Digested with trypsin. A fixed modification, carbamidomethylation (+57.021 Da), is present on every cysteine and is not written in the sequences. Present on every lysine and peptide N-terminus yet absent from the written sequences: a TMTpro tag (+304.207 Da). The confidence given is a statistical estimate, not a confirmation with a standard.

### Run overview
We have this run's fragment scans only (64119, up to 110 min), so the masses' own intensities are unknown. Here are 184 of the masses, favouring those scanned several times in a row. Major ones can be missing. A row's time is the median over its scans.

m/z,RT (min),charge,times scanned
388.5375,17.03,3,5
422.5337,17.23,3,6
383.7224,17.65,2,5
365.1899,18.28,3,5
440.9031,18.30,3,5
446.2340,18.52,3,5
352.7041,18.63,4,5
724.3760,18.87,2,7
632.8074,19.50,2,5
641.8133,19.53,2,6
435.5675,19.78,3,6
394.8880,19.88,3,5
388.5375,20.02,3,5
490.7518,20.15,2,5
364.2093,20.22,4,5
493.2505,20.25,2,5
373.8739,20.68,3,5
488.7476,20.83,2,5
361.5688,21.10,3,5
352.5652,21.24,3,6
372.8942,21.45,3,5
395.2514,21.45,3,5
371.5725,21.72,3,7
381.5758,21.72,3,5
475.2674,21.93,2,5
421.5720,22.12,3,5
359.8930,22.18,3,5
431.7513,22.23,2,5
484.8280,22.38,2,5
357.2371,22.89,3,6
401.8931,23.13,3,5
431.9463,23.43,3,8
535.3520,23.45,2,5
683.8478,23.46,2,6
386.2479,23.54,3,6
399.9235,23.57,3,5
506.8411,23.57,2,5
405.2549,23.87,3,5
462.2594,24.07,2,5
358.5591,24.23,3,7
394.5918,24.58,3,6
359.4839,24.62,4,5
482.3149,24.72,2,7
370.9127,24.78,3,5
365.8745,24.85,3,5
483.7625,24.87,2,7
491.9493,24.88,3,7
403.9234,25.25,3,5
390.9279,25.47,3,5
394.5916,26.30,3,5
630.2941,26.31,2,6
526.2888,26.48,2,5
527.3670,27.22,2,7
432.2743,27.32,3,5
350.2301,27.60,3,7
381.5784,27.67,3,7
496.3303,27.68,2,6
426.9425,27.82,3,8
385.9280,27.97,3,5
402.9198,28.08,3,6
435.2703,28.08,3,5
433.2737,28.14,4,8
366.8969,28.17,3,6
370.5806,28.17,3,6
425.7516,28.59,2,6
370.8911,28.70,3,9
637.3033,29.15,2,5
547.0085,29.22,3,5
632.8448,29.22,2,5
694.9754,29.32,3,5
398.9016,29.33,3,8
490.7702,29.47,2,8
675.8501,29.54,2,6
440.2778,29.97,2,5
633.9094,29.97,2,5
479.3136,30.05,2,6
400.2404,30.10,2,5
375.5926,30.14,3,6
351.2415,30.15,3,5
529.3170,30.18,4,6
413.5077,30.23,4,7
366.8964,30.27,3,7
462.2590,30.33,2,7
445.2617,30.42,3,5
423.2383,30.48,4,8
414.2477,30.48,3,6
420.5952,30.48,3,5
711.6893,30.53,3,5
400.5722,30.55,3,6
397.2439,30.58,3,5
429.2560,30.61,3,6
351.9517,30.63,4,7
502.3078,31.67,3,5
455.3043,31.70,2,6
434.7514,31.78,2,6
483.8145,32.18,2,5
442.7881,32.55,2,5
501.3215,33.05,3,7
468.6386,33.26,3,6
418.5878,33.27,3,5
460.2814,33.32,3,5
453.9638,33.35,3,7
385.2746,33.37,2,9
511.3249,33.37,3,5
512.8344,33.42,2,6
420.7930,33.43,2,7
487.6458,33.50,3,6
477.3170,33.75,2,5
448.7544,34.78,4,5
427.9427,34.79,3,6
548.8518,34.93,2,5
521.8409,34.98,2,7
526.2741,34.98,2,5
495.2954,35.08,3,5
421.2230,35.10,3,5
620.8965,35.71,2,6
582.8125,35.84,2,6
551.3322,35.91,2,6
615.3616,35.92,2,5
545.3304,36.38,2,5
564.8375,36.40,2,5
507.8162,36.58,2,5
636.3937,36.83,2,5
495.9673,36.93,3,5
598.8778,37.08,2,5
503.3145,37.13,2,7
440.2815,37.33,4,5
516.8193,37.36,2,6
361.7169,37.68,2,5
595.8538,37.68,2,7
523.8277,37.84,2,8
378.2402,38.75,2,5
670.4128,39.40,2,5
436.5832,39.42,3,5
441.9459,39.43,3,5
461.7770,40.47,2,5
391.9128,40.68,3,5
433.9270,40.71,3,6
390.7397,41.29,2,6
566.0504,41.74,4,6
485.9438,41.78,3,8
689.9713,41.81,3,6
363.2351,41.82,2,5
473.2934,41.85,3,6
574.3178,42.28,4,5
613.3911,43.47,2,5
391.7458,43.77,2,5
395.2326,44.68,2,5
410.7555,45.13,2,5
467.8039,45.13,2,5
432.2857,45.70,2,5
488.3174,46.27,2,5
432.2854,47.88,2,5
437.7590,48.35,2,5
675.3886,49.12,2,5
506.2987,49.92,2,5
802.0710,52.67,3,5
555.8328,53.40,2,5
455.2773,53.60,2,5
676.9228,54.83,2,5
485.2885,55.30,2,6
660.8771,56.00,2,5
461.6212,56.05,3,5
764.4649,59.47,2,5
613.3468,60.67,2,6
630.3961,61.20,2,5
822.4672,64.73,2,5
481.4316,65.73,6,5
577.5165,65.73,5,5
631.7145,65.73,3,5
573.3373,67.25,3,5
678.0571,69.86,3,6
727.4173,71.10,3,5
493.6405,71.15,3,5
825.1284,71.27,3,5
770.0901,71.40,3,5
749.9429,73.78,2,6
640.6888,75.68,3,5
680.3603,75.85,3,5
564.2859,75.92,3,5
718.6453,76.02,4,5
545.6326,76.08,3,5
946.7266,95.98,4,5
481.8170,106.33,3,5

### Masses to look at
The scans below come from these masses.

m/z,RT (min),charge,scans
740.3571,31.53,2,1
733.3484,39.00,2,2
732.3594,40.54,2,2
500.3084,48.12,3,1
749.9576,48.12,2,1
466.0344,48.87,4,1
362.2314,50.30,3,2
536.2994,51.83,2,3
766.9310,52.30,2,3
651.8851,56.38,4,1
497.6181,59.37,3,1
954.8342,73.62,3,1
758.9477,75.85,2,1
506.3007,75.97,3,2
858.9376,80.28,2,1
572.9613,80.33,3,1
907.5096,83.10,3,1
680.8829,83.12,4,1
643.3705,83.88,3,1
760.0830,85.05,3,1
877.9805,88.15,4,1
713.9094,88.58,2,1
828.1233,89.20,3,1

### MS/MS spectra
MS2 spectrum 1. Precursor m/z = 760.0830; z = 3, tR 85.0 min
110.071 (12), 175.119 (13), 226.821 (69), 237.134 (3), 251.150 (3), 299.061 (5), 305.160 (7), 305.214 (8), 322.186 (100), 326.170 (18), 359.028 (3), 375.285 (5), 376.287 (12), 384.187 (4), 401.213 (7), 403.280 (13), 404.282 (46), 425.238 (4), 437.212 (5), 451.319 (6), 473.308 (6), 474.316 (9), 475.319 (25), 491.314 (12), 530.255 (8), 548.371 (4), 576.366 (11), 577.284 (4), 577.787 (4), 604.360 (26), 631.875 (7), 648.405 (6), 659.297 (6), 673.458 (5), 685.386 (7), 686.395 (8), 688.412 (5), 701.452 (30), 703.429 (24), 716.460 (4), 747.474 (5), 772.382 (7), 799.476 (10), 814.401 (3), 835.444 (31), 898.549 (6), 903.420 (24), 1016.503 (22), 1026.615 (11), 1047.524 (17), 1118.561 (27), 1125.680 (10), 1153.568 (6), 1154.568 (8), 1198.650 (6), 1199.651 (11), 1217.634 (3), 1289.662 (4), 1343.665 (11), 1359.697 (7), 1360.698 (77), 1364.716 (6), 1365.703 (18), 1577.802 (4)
Proposed peptide: VSPLPLDVHLMIEEPER [0.80] or VSPIPLDVHLMIEEPER [0.15]
Assigned peaks (top candidate): imm H (110.07), y1 (175.12), tag ion (305.21), int. PLD (326.17), a1 (376.29), y3-NH3 (384.19), y3 (401.21), b1 (404.28), int. PLDV (425.24), b2-H2O (473.31), b2 (491.31), y4 (530.26), y9²⁺ (577.28), y9²⁺ isotope (577.79), b9²⁺ (631.88), y5 (659.30), a4 (673.46), b10²⁺ (688.41), b4 (701.45), y6 (772.38), y7 (903.42), y8 (1016.50), b7 (1026.62), b8 (1125.68), y9 (1153.57), y9 isotope (1154.57), y13 (1577.80)

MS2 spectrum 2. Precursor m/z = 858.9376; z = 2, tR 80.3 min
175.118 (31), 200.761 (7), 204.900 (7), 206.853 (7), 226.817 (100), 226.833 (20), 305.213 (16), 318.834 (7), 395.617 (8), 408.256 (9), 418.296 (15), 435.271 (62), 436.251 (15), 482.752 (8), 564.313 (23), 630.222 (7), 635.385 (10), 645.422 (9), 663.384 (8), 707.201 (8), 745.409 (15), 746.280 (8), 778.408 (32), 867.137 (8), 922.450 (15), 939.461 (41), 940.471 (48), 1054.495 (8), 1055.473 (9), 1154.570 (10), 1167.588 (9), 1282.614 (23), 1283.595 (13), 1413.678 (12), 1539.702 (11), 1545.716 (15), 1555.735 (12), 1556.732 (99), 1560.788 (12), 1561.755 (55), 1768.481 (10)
Proposed peptide: MQVDQGGFDFLR [0.99]
Assigned peaks: y1 (175.12), tag ion (305.21), a1 (408.26), y3 (435.27), b1 (436.25), b2 (564.31), a3 (635.39), b3 (663.38), b4 (778.41), y8-NH3 (922.45), y8 (939.46), y8 isotope (940.47), y9 (1054.50), b8 (1167.59), b9 (1282.61)

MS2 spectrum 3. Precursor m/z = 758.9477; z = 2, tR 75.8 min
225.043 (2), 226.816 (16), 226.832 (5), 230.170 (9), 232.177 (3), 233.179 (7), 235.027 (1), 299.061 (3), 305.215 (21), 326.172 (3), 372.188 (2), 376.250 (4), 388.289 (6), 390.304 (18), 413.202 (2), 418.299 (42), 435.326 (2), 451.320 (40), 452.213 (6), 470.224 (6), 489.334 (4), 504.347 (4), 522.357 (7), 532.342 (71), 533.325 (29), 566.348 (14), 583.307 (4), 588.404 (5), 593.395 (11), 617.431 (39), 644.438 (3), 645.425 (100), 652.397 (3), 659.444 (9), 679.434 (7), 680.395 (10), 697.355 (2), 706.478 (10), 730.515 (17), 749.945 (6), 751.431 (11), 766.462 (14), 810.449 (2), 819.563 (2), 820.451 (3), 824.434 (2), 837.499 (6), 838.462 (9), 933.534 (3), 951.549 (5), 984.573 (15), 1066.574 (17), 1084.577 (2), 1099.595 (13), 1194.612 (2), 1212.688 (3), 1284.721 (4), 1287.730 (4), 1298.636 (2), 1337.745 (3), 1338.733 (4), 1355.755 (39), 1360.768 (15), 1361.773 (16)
Proposed peptide: IDFASLDK [0.99]
Assigned peaks: tag ion (305.22), a1 (390.30), b1 (418.30), y1 (451.32), b2 (533.33), y2 (566.35), a3 (652.40), y3 (679.43), b3 (680.40), parent-H2O²⁺ (749.95), b4 (751.43), y4 (766.46), b5-H2O (820.45), y5 (837.50), b5 (838.46), b6-H2O (933.53), b6 (951.55), y6 (984.57), b7 (1066.57), y7 (1099.60)

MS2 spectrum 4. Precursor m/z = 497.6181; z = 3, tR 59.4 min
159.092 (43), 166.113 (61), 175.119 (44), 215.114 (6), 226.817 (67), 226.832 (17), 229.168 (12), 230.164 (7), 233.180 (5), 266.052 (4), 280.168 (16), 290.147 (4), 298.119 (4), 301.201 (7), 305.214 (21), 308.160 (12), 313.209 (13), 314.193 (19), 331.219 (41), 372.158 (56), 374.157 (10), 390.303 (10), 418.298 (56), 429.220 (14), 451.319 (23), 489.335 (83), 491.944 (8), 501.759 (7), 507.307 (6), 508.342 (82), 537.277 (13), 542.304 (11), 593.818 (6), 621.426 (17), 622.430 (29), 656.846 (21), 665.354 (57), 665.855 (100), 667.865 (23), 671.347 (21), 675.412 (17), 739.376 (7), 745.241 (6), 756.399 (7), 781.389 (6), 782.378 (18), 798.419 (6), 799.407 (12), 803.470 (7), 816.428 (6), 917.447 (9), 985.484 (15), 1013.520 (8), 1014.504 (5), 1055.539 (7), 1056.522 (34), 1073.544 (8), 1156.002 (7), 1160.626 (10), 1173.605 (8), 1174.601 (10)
Proposed peptide: IAWQEIDRR [0.99]
Assigned peaks: imm W (159.09), y2²⁺ (166.11), y1 (175.12), y3-NH3²⁺ (215.11), y4²⁺ (280.17), tag ion (305.21), y2-H2O (313.21), y2-NH3 (314.19), y2 (331.22), a1 (390.30), b1 (418.30), y3-NH3 (429.22), b2 (489.34), parent-NH3³⁺ (491.94), y7²⁺ (501.76), y8²⁺ (537.28), y4-NH3 (542.30), y5-NH3 (671.35), b3 (675.41), y6-H2O (798.42), y6-NH3 (799.41), b4 (803.47), y6 (816.43), y7-NH3 (985.48), y8-H2O (1055.54), y8-NH3 (1056.52), y8 (1073.54), b7 (1160.63)

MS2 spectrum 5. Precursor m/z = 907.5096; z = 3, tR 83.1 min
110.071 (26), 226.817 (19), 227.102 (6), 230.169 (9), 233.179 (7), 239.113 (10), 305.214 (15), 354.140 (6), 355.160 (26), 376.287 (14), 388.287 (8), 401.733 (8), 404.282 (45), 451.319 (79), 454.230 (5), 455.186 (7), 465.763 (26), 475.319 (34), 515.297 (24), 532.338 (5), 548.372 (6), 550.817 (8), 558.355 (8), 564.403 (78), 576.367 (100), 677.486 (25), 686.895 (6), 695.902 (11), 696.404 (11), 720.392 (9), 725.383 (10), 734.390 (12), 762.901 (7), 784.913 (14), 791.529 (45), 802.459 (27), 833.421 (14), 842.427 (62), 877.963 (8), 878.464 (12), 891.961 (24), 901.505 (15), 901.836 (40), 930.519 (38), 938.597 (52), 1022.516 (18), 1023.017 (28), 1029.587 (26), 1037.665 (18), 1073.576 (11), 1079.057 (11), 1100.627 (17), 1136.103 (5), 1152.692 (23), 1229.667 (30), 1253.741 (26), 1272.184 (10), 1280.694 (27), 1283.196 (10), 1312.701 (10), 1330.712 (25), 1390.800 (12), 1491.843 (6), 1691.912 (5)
Proposed peptide: VATPEQVAETHTDVFNILK [0.99]
Assigned peaks: imm H (110.07), int. PE (227.10), int. TH (239.11), tag ion (305.21), int. HTD (354.14), int. PEQ (355.16), a1 (376.29), b1 (404.28), y1 (451.32), int. PEQV (454.23), int. THTD (455.19), b2 (475.32), a3 (548.37), b3-H2O (558.36), y2 (564.40), b3 (576.37), y3 (677.49), y9-H2O²⁺ (686.90), y9²⁺ (695.90), y9²⁺ isotope (696.40), b11-H2O²⁺ (725.38), b11²⁺ (734.39), b12²⁺ (784.91), y4 (791.53), b5 (802.46), b13-H2O²⁺ (833.42), b13²⁺ (842.43), b14²⁺ (891.96), parent-H2O³⁺ (901.51), parent-NH3³⁺ (901.84), b6 (930.52), y5 (938.60), b16²⁺ (1022.52), b16²⁺ isotope (1023.02), b7 (1029.59), y6 (1037.67), b17²⁺ (1079.06), b8 (1100.63), y7 (1152.69), b9 (1229.67), y8 (1253.74), b10-H2O (1312.70), b10 (1330.71), y9 (1390.80), y10 (1491.84), y12 (1691.91)

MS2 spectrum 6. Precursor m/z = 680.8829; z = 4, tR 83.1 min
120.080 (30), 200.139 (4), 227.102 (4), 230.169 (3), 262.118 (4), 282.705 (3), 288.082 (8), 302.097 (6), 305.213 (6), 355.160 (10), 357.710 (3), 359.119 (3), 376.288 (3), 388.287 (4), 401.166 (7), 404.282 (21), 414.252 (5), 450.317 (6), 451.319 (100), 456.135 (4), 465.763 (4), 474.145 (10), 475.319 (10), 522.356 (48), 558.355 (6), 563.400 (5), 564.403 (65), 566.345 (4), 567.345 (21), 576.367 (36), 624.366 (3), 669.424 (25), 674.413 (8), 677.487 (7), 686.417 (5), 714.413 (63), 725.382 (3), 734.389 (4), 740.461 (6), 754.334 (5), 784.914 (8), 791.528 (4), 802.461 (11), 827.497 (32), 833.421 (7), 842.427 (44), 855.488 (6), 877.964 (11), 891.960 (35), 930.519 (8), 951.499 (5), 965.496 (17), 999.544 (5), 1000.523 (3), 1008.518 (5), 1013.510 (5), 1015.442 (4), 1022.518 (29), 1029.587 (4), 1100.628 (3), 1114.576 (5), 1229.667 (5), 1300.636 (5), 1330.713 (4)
The same neutral mass as scan 5, at another charge and at about the same time. Shared peaks include that scan's b12²⁺, b13²⁺, b14²⁺, b16²⁺, y1, y2, y3 and y4.
Proposed peptide: VATPEQVAETHTDVFNILK [0.99]
Assigned peaks: imm F (120.08), int. PE (227.10), int. FN (262.12), y2²⁺ (282.71), tag ion (305.21), int. PEQ (355.16), a1 (376.29), b1 (404.28), y1 (451.32), b2 (475.32), b3-H2O (558.36), y2 (564.40), b3 (576.37), y3 (677.49), b11-H2O²⁺ (725.38), b11²⁺ (734.39), b12²⁺ (784.91), y4 (791.53), b5 (802.46), b13-H2O²⁺ (833.42), b13²⁺ (842.43), b14²⁺ (891.96), b6 (930.52), b15²⁺ (965.50), b16-H2O²⁺ (1013.51), b16²⁺ (1022.52), b7 (1029.59), b8 (1100.63), b9 (1229.67), b10 (1330.71)

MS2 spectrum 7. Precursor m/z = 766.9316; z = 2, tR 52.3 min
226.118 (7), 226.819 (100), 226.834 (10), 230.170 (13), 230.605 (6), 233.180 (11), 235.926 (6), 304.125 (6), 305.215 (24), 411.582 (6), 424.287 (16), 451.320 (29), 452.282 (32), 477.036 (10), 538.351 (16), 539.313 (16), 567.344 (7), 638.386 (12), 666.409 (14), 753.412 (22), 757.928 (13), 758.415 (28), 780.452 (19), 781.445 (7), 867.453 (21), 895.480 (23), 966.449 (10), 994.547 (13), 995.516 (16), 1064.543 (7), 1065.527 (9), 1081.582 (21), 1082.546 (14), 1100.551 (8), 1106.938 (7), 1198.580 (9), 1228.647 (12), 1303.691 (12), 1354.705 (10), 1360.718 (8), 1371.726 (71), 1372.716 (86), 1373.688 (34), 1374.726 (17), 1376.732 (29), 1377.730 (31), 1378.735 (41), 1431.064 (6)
Proposed peptide: FSVN[Deamidated]NQSK [0.98]
Assigned peaks: tag ion (305.22), a1 (424.29), y1 (451.32), b1 (452.28), y2 (538.35), b2 (539.31), b3 (638.39), y3 (666.41), b4 (753.41), parent-H2O²⁺ (757.93), parent-NH3²⁺ (758.42), y4 (780.45), b5 (867.45), y5 (895.48), y6 (994.55), b6 (995.52), b7-H2O (1064.54), b7-NH3 (1065.53), y7 (1081.58), b7 (1082.55)

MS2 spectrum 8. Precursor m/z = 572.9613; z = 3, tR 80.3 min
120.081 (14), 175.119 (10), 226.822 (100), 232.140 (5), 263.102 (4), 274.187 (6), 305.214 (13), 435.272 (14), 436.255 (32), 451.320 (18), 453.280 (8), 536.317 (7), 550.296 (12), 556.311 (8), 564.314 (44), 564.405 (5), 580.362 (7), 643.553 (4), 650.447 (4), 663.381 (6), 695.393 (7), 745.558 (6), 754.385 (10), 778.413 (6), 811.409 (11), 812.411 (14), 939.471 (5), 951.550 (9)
The same neutral mass as scan 2, in a different charge state and at about the same time. Shared peaks include scan 2's b1, b2, b3, b4, y1, y3 and y8.
Proposed peptide: MQVDQGGFDFLR [0.99]
Assigned peaks: imm F (120.08), y1 (175.12), int. FD (263.10), tag ion (305.21), y3 (435.27), b1 (436.26), a2 (536.32), y4 (550.30), b2 (564.31), b3 (663.38), y6 (754.39), b4 (778.41), y7 (811.41), y8 (939.47)

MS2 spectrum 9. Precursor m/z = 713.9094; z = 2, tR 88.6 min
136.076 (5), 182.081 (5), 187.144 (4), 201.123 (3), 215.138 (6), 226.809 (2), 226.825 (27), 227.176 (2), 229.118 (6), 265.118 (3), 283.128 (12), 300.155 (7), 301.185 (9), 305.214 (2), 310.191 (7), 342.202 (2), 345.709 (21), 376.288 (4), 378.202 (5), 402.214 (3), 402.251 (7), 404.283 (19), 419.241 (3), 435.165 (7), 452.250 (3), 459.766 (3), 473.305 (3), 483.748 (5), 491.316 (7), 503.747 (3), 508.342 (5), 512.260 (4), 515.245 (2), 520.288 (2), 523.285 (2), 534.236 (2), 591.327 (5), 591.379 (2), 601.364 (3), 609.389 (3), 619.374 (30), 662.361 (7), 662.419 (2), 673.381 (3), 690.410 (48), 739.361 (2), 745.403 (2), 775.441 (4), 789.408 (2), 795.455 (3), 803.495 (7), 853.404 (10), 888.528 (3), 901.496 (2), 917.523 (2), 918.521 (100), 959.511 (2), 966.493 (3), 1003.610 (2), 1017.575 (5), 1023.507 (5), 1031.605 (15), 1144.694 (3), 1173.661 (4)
Proposed peptide: VSQALDILTY [0.99]
Assigned peaks: imm Y (136.08), y1 (182.08), int. LT-CO (187.14), int. LD-CO (201.12), int. LT (215.14), int. IL (227.18), int. LD (229.12), y2-H2O (265.12), y2 (283.13), int. ALD (300.16), tag ion (305.21), int. LDI (342.20), a1 (376.29), y3-H2O (378.20), b1 (404.28), b2-H2O (473.31), b2 (491.32), a3 (591.38), b3-H2O (601.36), b3 (619.37), a4 (662.42), b4-NH3 (673.38), b4 (690.41), b5 (803.50), b6-NH3 (901.50), b6 (918.52), a7 (1003.61), b7 (1031.61), b8 (1144.69)

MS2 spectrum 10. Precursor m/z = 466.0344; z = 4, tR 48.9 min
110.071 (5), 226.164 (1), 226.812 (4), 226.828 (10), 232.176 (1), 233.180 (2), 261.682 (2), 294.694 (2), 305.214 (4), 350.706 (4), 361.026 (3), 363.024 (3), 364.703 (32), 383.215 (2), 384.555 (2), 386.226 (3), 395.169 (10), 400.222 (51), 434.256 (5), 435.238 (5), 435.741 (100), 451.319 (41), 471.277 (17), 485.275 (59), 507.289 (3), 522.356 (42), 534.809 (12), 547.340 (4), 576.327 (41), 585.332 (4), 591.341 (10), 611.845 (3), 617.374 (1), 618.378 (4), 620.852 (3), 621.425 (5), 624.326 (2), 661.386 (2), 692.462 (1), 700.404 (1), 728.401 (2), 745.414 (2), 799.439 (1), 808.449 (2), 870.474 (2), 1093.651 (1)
Proposed peptide: TGGAHAAVVTAVAK [0.99]
Assigned peaks: imm H (110.07), y1²⁺ (226.16), y2²⁺ (261.68), tag ion (305.21), b5²⁺ (364.70), b6²⁺ (400.22), b7²⁺ (435.74), y1 (451.32), b8²⁺ (485.28), y2 (522.36), b9²⁺ (534.81), b10-H2O²⁺ (576.33), b10²⁺ (585.33), b4 (591.34), b11-H2O²⁺ (611.85), b11²⁺ (620.85), y3 (621.43), b12-H2O²⁺ (661.39), y4 (692.46), a5 (700.40), b5 (728.40), b6 (799.44), b7 (870.47)

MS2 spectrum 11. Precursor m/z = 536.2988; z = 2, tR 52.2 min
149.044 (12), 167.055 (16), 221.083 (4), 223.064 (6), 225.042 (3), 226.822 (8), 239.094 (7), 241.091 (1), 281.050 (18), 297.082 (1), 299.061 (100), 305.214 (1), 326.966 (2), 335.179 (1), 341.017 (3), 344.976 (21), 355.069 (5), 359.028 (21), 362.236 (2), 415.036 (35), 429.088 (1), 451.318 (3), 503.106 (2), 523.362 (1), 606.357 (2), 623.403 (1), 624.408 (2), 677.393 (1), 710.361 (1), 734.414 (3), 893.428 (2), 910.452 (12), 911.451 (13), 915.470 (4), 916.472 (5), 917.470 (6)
Proposed peptide: GPFAGYR [0.90]
Assigned peaks: tag ion (305.21), b1 (362.24), b3 (606.36), b4 (677.39), y6 (710.36), b5 (734.41)

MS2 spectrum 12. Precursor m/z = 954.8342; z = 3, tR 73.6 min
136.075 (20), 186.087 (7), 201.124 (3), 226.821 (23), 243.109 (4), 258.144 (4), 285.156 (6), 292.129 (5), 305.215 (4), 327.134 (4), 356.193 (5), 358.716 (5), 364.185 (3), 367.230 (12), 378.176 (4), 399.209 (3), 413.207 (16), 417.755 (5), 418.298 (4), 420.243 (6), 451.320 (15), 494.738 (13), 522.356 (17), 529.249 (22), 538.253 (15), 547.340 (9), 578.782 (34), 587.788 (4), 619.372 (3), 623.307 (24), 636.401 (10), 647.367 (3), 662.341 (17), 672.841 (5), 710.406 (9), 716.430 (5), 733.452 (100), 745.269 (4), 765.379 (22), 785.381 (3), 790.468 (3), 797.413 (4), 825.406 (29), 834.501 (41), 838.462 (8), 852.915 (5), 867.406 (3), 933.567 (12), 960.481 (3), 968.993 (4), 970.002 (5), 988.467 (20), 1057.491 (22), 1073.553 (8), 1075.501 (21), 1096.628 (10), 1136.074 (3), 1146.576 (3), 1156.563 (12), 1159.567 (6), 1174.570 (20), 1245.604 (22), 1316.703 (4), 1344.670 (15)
Proposed peptide: DQNYYSVSVNAGYYVTPNAK via the M+1 peak [0.85]
Assigned peaks: imm Y (136.08), int. NA (186.09), int. VT (201.12), int. QN (243.11), int. VNA (285.16), int. AGY (292.13), tag ion (305.22), int. YY (327.13), y4-NH3²⁺ (358.72), int. YVT (364.19), y4²⁺ (367.23), y5²⁺ (417.76), b1 (420.24), y1 (451.32), y2 (522.36), y3-NH3 (619.37), y3 (636.40), b3 (662.34), y4-NH3 (716.43), y4 (733.45), a4 (797.41), b4 (825.41), y5 (834.50), y6 (933.57), b5 (988.47), b6-H2O (1057.49), b6 (1075.50), y7 (1096.63), a7 (1146.58), b7-H2O (1156.56), b7 (1174.57)

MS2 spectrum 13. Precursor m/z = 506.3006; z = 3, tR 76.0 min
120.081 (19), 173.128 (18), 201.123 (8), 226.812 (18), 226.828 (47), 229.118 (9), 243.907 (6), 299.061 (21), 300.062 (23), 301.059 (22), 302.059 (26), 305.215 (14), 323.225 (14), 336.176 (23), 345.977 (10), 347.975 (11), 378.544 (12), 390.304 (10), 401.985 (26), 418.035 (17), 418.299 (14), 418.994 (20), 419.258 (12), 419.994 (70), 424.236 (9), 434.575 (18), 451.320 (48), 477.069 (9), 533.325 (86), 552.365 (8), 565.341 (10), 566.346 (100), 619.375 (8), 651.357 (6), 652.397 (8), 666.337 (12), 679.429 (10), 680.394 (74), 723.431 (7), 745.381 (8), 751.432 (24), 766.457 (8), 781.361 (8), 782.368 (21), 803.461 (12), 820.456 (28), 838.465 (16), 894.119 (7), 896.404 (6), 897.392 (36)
The same neutral mass as scan 3, at another charge and at about the same time. The peaks in common include that scan's b2, b3, b4, b5, y1, y2, y3 and y4.
Proposed peptide: IDFASLDK [0.99]
Assigned peaks: imm F (120.08), int. SL-CO (173.13), int. SL (201.12), int. LD (229.12), tag ion (305.22), a1 (390.30), b1 (418.30), y5²⁺ (419.26), y1 (451.32), b2 (533.33), y2 (566.35), a3 (652.40), y3 (679.43), b3 (680.39), a4 (723.43), b4 (751.43), y4 (766.46), b5-H2O (820.46), b5 (838.47)

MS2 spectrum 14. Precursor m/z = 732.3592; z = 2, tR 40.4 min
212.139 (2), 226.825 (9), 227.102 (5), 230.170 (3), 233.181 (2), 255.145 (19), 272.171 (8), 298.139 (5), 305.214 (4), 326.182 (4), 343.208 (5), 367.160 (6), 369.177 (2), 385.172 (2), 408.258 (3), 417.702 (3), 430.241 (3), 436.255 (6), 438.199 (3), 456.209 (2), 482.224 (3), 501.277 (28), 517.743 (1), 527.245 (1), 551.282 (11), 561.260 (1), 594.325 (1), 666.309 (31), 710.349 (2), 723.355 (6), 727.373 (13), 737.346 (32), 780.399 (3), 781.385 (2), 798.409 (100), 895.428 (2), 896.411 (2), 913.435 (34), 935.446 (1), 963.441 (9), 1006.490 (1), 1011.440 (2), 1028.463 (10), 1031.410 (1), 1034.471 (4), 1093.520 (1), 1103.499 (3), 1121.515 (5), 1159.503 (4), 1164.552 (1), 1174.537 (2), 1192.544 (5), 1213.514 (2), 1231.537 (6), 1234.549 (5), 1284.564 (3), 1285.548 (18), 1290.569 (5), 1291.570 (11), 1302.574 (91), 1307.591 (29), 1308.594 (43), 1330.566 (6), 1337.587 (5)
Proposed peptide: MDDAPEASAPR [0.99]
Assigned peaks: int. PE (227.10), y2-NH3 (255.15), y2 (272.17), int. APE (298.14), tag ion (305.21), y3-NH3 (326.18), y3 (343.21), int. APEA (369.18), int. PEAS (385.17), a1 (408.26), y4 (430.24), b1 (436.26), int. PEASA (456.21), y5 (501.28), b2 (551.28), b3 (666.31), y7-NH3 (710.35), parent-H2O²⁺ (723.36), y7 (727.37), b4 (737.35), y8-H2O (780.40), y8-NH3 (781.39), y8 (798.41), y9-H2O (895.43), y9-NH3 (896.41), y9 (913.44), a6 (935.45), b6 (963.44), y10-NH3 (1011.44), y10 (1028.46), b7 (1034.47), a8 (1093.52), b8-H2O (1103.50), b8 (1121.52), a9 (1164.55), b9-H2O (1174.54), b9 (1192.54)

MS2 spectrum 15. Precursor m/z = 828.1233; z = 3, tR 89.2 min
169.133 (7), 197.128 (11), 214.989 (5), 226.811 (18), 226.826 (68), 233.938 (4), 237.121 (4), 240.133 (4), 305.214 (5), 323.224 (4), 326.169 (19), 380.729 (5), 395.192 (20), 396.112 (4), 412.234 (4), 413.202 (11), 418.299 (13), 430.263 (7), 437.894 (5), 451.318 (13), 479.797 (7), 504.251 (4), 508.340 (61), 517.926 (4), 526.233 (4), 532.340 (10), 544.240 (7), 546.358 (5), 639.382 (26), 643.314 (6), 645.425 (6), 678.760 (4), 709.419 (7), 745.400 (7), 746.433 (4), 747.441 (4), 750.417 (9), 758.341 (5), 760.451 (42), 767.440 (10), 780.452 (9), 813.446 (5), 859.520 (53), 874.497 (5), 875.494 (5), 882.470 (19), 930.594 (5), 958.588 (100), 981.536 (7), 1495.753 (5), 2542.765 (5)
Proposed peptide: LNIDVVPVESMVDQMGK [0.99]
Assigned peaks: int. VP-CO (169.13), int. VP (197.13), tag ion (305.21), int. PVE (326.17), int. PVES (413.20), b1 (418.30), y1 (451.32), y2 (508.34), b2 (532.34), int. PVESM (544.24), y3 (639.38), int. PVESMV (643.31), b3 (645.43), y4-NH3 (750.42), b4 (760.45), y4 (767.44), b5 (859.52), y5 (882.47), a6 (930.59), b6 (958.59), y6 (981.54)

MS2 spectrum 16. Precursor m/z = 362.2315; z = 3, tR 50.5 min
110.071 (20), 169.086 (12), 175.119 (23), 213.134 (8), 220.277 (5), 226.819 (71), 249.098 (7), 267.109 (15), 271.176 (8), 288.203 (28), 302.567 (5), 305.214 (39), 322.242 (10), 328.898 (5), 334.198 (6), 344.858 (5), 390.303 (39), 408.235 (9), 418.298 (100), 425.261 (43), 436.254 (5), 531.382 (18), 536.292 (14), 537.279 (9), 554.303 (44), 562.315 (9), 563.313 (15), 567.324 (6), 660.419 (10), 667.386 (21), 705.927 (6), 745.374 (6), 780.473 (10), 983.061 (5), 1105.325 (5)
Proposed peptide: LPGAGPLR [0.45]
Assigned peaks: y1 (175.12), y2-NH3 (271.18), y2 (288.20), tag ion (305.21), y7²⁺ (334.20), a1 (390.30), b1 (418.30), y7 (667.39)

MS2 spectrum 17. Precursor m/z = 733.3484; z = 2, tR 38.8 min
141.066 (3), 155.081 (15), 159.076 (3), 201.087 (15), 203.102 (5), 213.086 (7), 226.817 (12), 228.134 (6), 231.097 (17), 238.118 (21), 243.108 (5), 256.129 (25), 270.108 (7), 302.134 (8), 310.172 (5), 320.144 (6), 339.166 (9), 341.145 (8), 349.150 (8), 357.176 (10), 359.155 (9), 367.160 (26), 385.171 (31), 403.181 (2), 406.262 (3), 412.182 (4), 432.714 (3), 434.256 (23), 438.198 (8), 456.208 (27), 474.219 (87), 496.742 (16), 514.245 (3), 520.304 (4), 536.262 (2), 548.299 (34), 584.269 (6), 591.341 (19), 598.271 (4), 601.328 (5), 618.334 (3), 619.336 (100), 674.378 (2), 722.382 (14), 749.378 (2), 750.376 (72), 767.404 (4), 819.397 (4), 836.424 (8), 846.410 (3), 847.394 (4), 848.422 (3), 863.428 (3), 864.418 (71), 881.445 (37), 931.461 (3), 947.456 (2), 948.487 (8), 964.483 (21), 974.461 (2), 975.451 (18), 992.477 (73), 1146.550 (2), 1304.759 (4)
Proposed peptide: ENAMNQPGTEA [0.99]
Assigned peaks: int. GT-H2O (141.07), int. PG (155.08), int. GT (159.08), y2-H2O (201.09), int. TE-CO (203.10), int. TE-H2O (213.09), int. TE (231.10), int. PGT-H2O (238.12), int. NQ (243.11), int. PGT (256.13), y3-H2O (302.13), y3 (320.14), y4-H2O (359.16), int. PGTE (385.17), a1 (406.26), b1 (434.26), y5-H2O (456.21), y5 (474.22), a2 (520.30), b2 (548.30), y6-H2O (584.27), a3 (591.34), b3-H2O (601.33), b3 (619.34), a4 (722.38), b4 (750.38), a5 (836.42), b5-H2O (846.41), b5-NH3 (847.39), b5 (864.42), a6 (964.48), b6-H2O (974.46), b6-NH3 (975.45), b6 (992.48), b8 (1146.55)

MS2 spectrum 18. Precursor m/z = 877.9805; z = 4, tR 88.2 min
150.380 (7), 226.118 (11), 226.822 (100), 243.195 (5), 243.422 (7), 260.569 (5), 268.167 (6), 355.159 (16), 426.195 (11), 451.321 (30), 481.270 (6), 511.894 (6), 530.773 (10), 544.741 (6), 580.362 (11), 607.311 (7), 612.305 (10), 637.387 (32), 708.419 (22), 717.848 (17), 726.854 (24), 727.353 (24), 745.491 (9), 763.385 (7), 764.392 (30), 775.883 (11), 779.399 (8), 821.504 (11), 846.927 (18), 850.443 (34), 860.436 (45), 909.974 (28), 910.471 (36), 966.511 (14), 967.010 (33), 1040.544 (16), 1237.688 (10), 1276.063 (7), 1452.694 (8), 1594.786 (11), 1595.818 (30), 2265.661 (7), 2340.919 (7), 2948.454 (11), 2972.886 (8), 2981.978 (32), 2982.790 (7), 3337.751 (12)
Proposed peptide: EVFDHQYTQPVAVIFPQEAALLAGEK [0.90]
Assigned peaks: int. PVA (268.17), int. PQE (355.16), int. PQEA (426.20), y1 (451.32), b6²⁺ (530.77), y2 (580.36), b7²⁺ (612.31), y3 (637.39), y4 (708.42), b9-H2O²⁺ (717.85), b9²⁺ (726.85), b9²⁺ isotope (727.35), y5 (821.50), b12²⁺ (860.44), b13²⁺ (909.97), b13²⁺ isotope (910.47), b14²⁺ (966.51), b9 (1452.69)

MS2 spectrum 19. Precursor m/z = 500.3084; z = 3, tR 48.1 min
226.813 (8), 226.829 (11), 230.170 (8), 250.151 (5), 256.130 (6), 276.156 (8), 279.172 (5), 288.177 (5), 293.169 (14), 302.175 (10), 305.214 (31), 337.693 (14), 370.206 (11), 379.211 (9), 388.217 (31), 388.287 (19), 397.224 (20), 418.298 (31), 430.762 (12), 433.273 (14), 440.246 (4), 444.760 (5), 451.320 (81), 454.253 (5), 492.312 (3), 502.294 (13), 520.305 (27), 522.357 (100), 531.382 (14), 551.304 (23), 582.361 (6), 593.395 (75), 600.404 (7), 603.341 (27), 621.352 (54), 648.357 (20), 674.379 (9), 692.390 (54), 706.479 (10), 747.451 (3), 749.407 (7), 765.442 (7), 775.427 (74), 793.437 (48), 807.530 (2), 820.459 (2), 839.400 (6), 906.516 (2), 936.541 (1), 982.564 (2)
Proposed peptide: AGSTATLAAK [0.99]
Assigned peaks: tag ion (305.21), b2 (433.27), y1 (451.32), a3 (492.31), b3-H2O (502.29), b3 (520.31), y2 (522.36), y3 (593.40), b4-H2O (603.34), b4 (621.35), b5-H2O (674.38), b5 (692.39), y4 (706.48), a6 (765.44), b6-H2O (775.43), b6 (793.44), y5 (807.53), b7 (906.52)

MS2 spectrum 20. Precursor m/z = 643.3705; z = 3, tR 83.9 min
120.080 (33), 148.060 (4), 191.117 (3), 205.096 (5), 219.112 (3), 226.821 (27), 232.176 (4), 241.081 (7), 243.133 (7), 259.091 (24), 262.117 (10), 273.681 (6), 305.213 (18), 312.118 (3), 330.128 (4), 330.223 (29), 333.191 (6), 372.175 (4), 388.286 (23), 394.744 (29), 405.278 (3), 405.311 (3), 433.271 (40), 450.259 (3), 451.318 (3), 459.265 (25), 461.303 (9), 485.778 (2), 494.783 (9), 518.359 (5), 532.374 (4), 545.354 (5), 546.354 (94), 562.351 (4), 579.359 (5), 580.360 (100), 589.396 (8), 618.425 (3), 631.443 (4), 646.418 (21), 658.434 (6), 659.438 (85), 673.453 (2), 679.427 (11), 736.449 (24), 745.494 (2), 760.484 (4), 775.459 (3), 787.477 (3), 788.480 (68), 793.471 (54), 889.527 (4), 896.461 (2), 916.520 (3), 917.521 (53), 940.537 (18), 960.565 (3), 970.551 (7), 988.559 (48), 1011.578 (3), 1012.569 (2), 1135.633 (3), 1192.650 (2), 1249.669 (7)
Proposed peptide: QLLEEAFGGVKE [0.99]
Assigned peaks: imm F (120.08), y1 (148.06), int. AF-CO (191.12), int. FG (205.10), int. AF (219.11), int. EE-H2O (241.08), int. LE (243.13), int. EE (259.09), int. FGG (262.12), tag ion (305.21), int. EEA-H2O (312.12), int. EEA (330.13), int. LEE (372.18), a1 (405.28), b1 (433.27), a2 (518.36), int. VK (532.37), b2 (546.35), y2-H2O (562.35), y2 (580.36), int. GVK (589.40), a3 (631.44), int. GGVK (646.42), b3 (659.44), y3 (679.43), y4 (736.45), a4 (760.48), y5-H2O (775.46), b4 (788.48), y5 (793.47), a5 (889.53), b5 (917.52), y6 (940.54), a6 (960.57), b6-H2O (970.55), b6 (988.56), y7 (1011.58), b7 (1135.63), b8 (1192.65), b9 (1249.67)

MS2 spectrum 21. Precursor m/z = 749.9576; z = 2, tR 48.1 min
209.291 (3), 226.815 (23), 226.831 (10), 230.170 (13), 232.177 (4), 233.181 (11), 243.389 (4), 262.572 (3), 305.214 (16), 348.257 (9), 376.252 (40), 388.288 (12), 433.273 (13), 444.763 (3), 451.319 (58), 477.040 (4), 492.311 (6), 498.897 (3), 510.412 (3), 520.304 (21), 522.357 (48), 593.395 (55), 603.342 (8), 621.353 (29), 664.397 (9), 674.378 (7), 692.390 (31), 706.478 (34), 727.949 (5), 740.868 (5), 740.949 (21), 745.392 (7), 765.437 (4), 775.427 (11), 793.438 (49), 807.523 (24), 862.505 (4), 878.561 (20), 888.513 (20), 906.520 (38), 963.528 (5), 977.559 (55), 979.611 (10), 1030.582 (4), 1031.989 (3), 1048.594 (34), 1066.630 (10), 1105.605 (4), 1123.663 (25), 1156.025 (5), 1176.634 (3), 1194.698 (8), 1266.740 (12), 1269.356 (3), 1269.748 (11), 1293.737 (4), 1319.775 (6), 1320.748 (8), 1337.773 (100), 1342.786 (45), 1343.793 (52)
The same neutral mass as scan 19, at another charge and at about the same time. Shared peaks include that scan's b5, b6, b7, y1, y2, y3, y4 and y5.
Proposed peptide: AGSTATLAAK [0.99]
Assigned peaks: tag ion (305.21), a1 (348.26), b1 (376.25), b2 (433.27), y1 (451.32), a3 (492.31), b3 (520.30), y2 (522.36), y3 (593.40), b4-H2O (603.34), b4 (621.35), a5 (664.40), b5-H2O (674.38), b5 (692.39), y4 (706.48), parent-H2O²⁺ (740.95), b6-H2O (775.43), b6 (793.44), y5 (807.52), y6 (878.56), b7-H2O (888.51), b7 (906.52), b8 (977.56), y7 (979.61), b9-H2O (1030.58), b9 (1048.59), y9 (1123.66)

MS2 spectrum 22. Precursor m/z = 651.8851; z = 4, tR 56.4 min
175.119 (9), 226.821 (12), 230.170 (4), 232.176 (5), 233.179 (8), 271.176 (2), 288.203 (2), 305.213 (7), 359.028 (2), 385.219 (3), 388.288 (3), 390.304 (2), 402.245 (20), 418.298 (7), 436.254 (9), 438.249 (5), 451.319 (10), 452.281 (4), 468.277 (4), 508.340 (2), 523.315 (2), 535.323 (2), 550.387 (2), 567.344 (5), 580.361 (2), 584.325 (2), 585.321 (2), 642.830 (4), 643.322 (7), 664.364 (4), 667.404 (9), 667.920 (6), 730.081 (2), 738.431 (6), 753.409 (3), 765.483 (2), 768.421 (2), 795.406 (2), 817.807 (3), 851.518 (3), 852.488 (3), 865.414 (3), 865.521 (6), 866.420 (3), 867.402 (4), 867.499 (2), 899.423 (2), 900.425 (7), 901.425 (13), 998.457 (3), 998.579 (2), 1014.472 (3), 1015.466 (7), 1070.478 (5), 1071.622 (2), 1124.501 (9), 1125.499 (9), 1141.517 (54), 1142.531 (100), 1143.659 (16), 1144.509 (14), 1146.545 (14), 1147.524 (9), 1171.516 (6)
Proposed peptide: LPASVEKPVAEHASEK [0.90]
Assigned peaks: tag ion (305.21), a1 (390.30), b1 (418.30), y5²⁺ (438.25), y1 (451.32), y2 (580.36), y4 (738.43), b9²⁺ (765.48), b11²⁺ (865.52)

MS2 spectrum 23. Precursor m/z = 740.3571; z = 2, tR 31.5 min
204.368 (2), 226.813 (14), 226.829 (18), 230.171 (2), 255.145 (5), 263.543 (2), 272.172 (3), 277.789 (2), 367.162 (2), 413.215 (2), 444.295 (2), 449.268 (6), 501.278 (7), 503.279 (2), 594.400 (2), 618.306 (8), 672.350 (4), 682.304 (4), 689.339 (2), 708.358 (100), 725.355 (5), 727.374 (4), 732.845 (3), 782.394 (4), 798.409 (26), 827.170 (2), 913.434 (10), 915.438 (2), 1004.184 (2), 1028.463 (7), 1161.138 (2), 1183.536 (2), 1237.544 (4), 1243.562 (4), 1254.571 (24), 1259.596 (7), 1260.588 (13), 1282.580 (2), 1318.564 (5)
Against scan 14, this peptide measures about 16.00 Da heavier. The peaks in common include that scan's y2, y5, y7, y8, y9 and y10. Moved by the same mass: scan 14's b3 to 682.30.
Proposed peptide: M[Oxidation]DDAPEASAPR [0.99]
Assigned peaks: y2-NH3 (255.15), y2 (272.17), y4-NH3 (413.22), y5 (501.28), b2-CH4SO (503.28), b3-CH4SO (618.31), b3 (682.30), b4-CH4SO (689.34), parent-CH4SO²⁺ (708.36), y7 (727.37), y8 (798.41), y9 (913.43), b6-CH4SO (915.44), y10 (1028.46)

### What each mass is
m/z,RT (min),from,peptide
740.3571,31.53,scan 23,M[Oxidation]DDAPEASAPR
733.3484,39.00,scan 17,ENAMNQPGTEA
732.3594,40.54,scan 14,MDDAPEASAPR
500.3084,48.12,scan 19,AGSTATLAAK
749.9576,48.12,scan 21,AGSTATLAAK
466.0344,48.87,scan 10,TGGAHAAVVTAVAK
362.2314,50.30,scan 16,LPGAGPLR (only a guess)
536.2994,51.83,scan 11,GPFAGYR
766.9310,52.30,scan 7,FSVN[Deamidated]NQSK
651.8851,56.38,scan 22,LPASVEKPVAEHASEK
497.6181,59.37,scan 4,IAWQEIDRR
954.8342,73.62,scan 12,DQNYYSVSVNAGYYVTPNAK via the M+1 peak
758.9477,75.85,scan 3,IDFASLDK
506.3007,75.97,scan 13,IDFASLDK
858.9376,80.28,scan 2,MQVDQGGFDFLR
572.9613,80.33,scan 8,MQVDQGGFDFLR
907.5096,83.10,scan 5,VATPEQVAETHTDVFNILK
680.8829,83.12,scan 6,VATPEQVAETHTDVFNILK
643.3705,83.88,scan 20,QLLEEAFGGVKE
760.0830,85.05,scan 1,VSPLPLDVHLMIEEPER (I or L uncertain)
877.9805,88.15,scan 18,EVFDHQYTQPVAVIFPQEAALLAGEK
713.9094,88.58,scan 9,VSQALDILTY
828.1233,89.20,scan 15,LNIDVVPVESMVDQMGK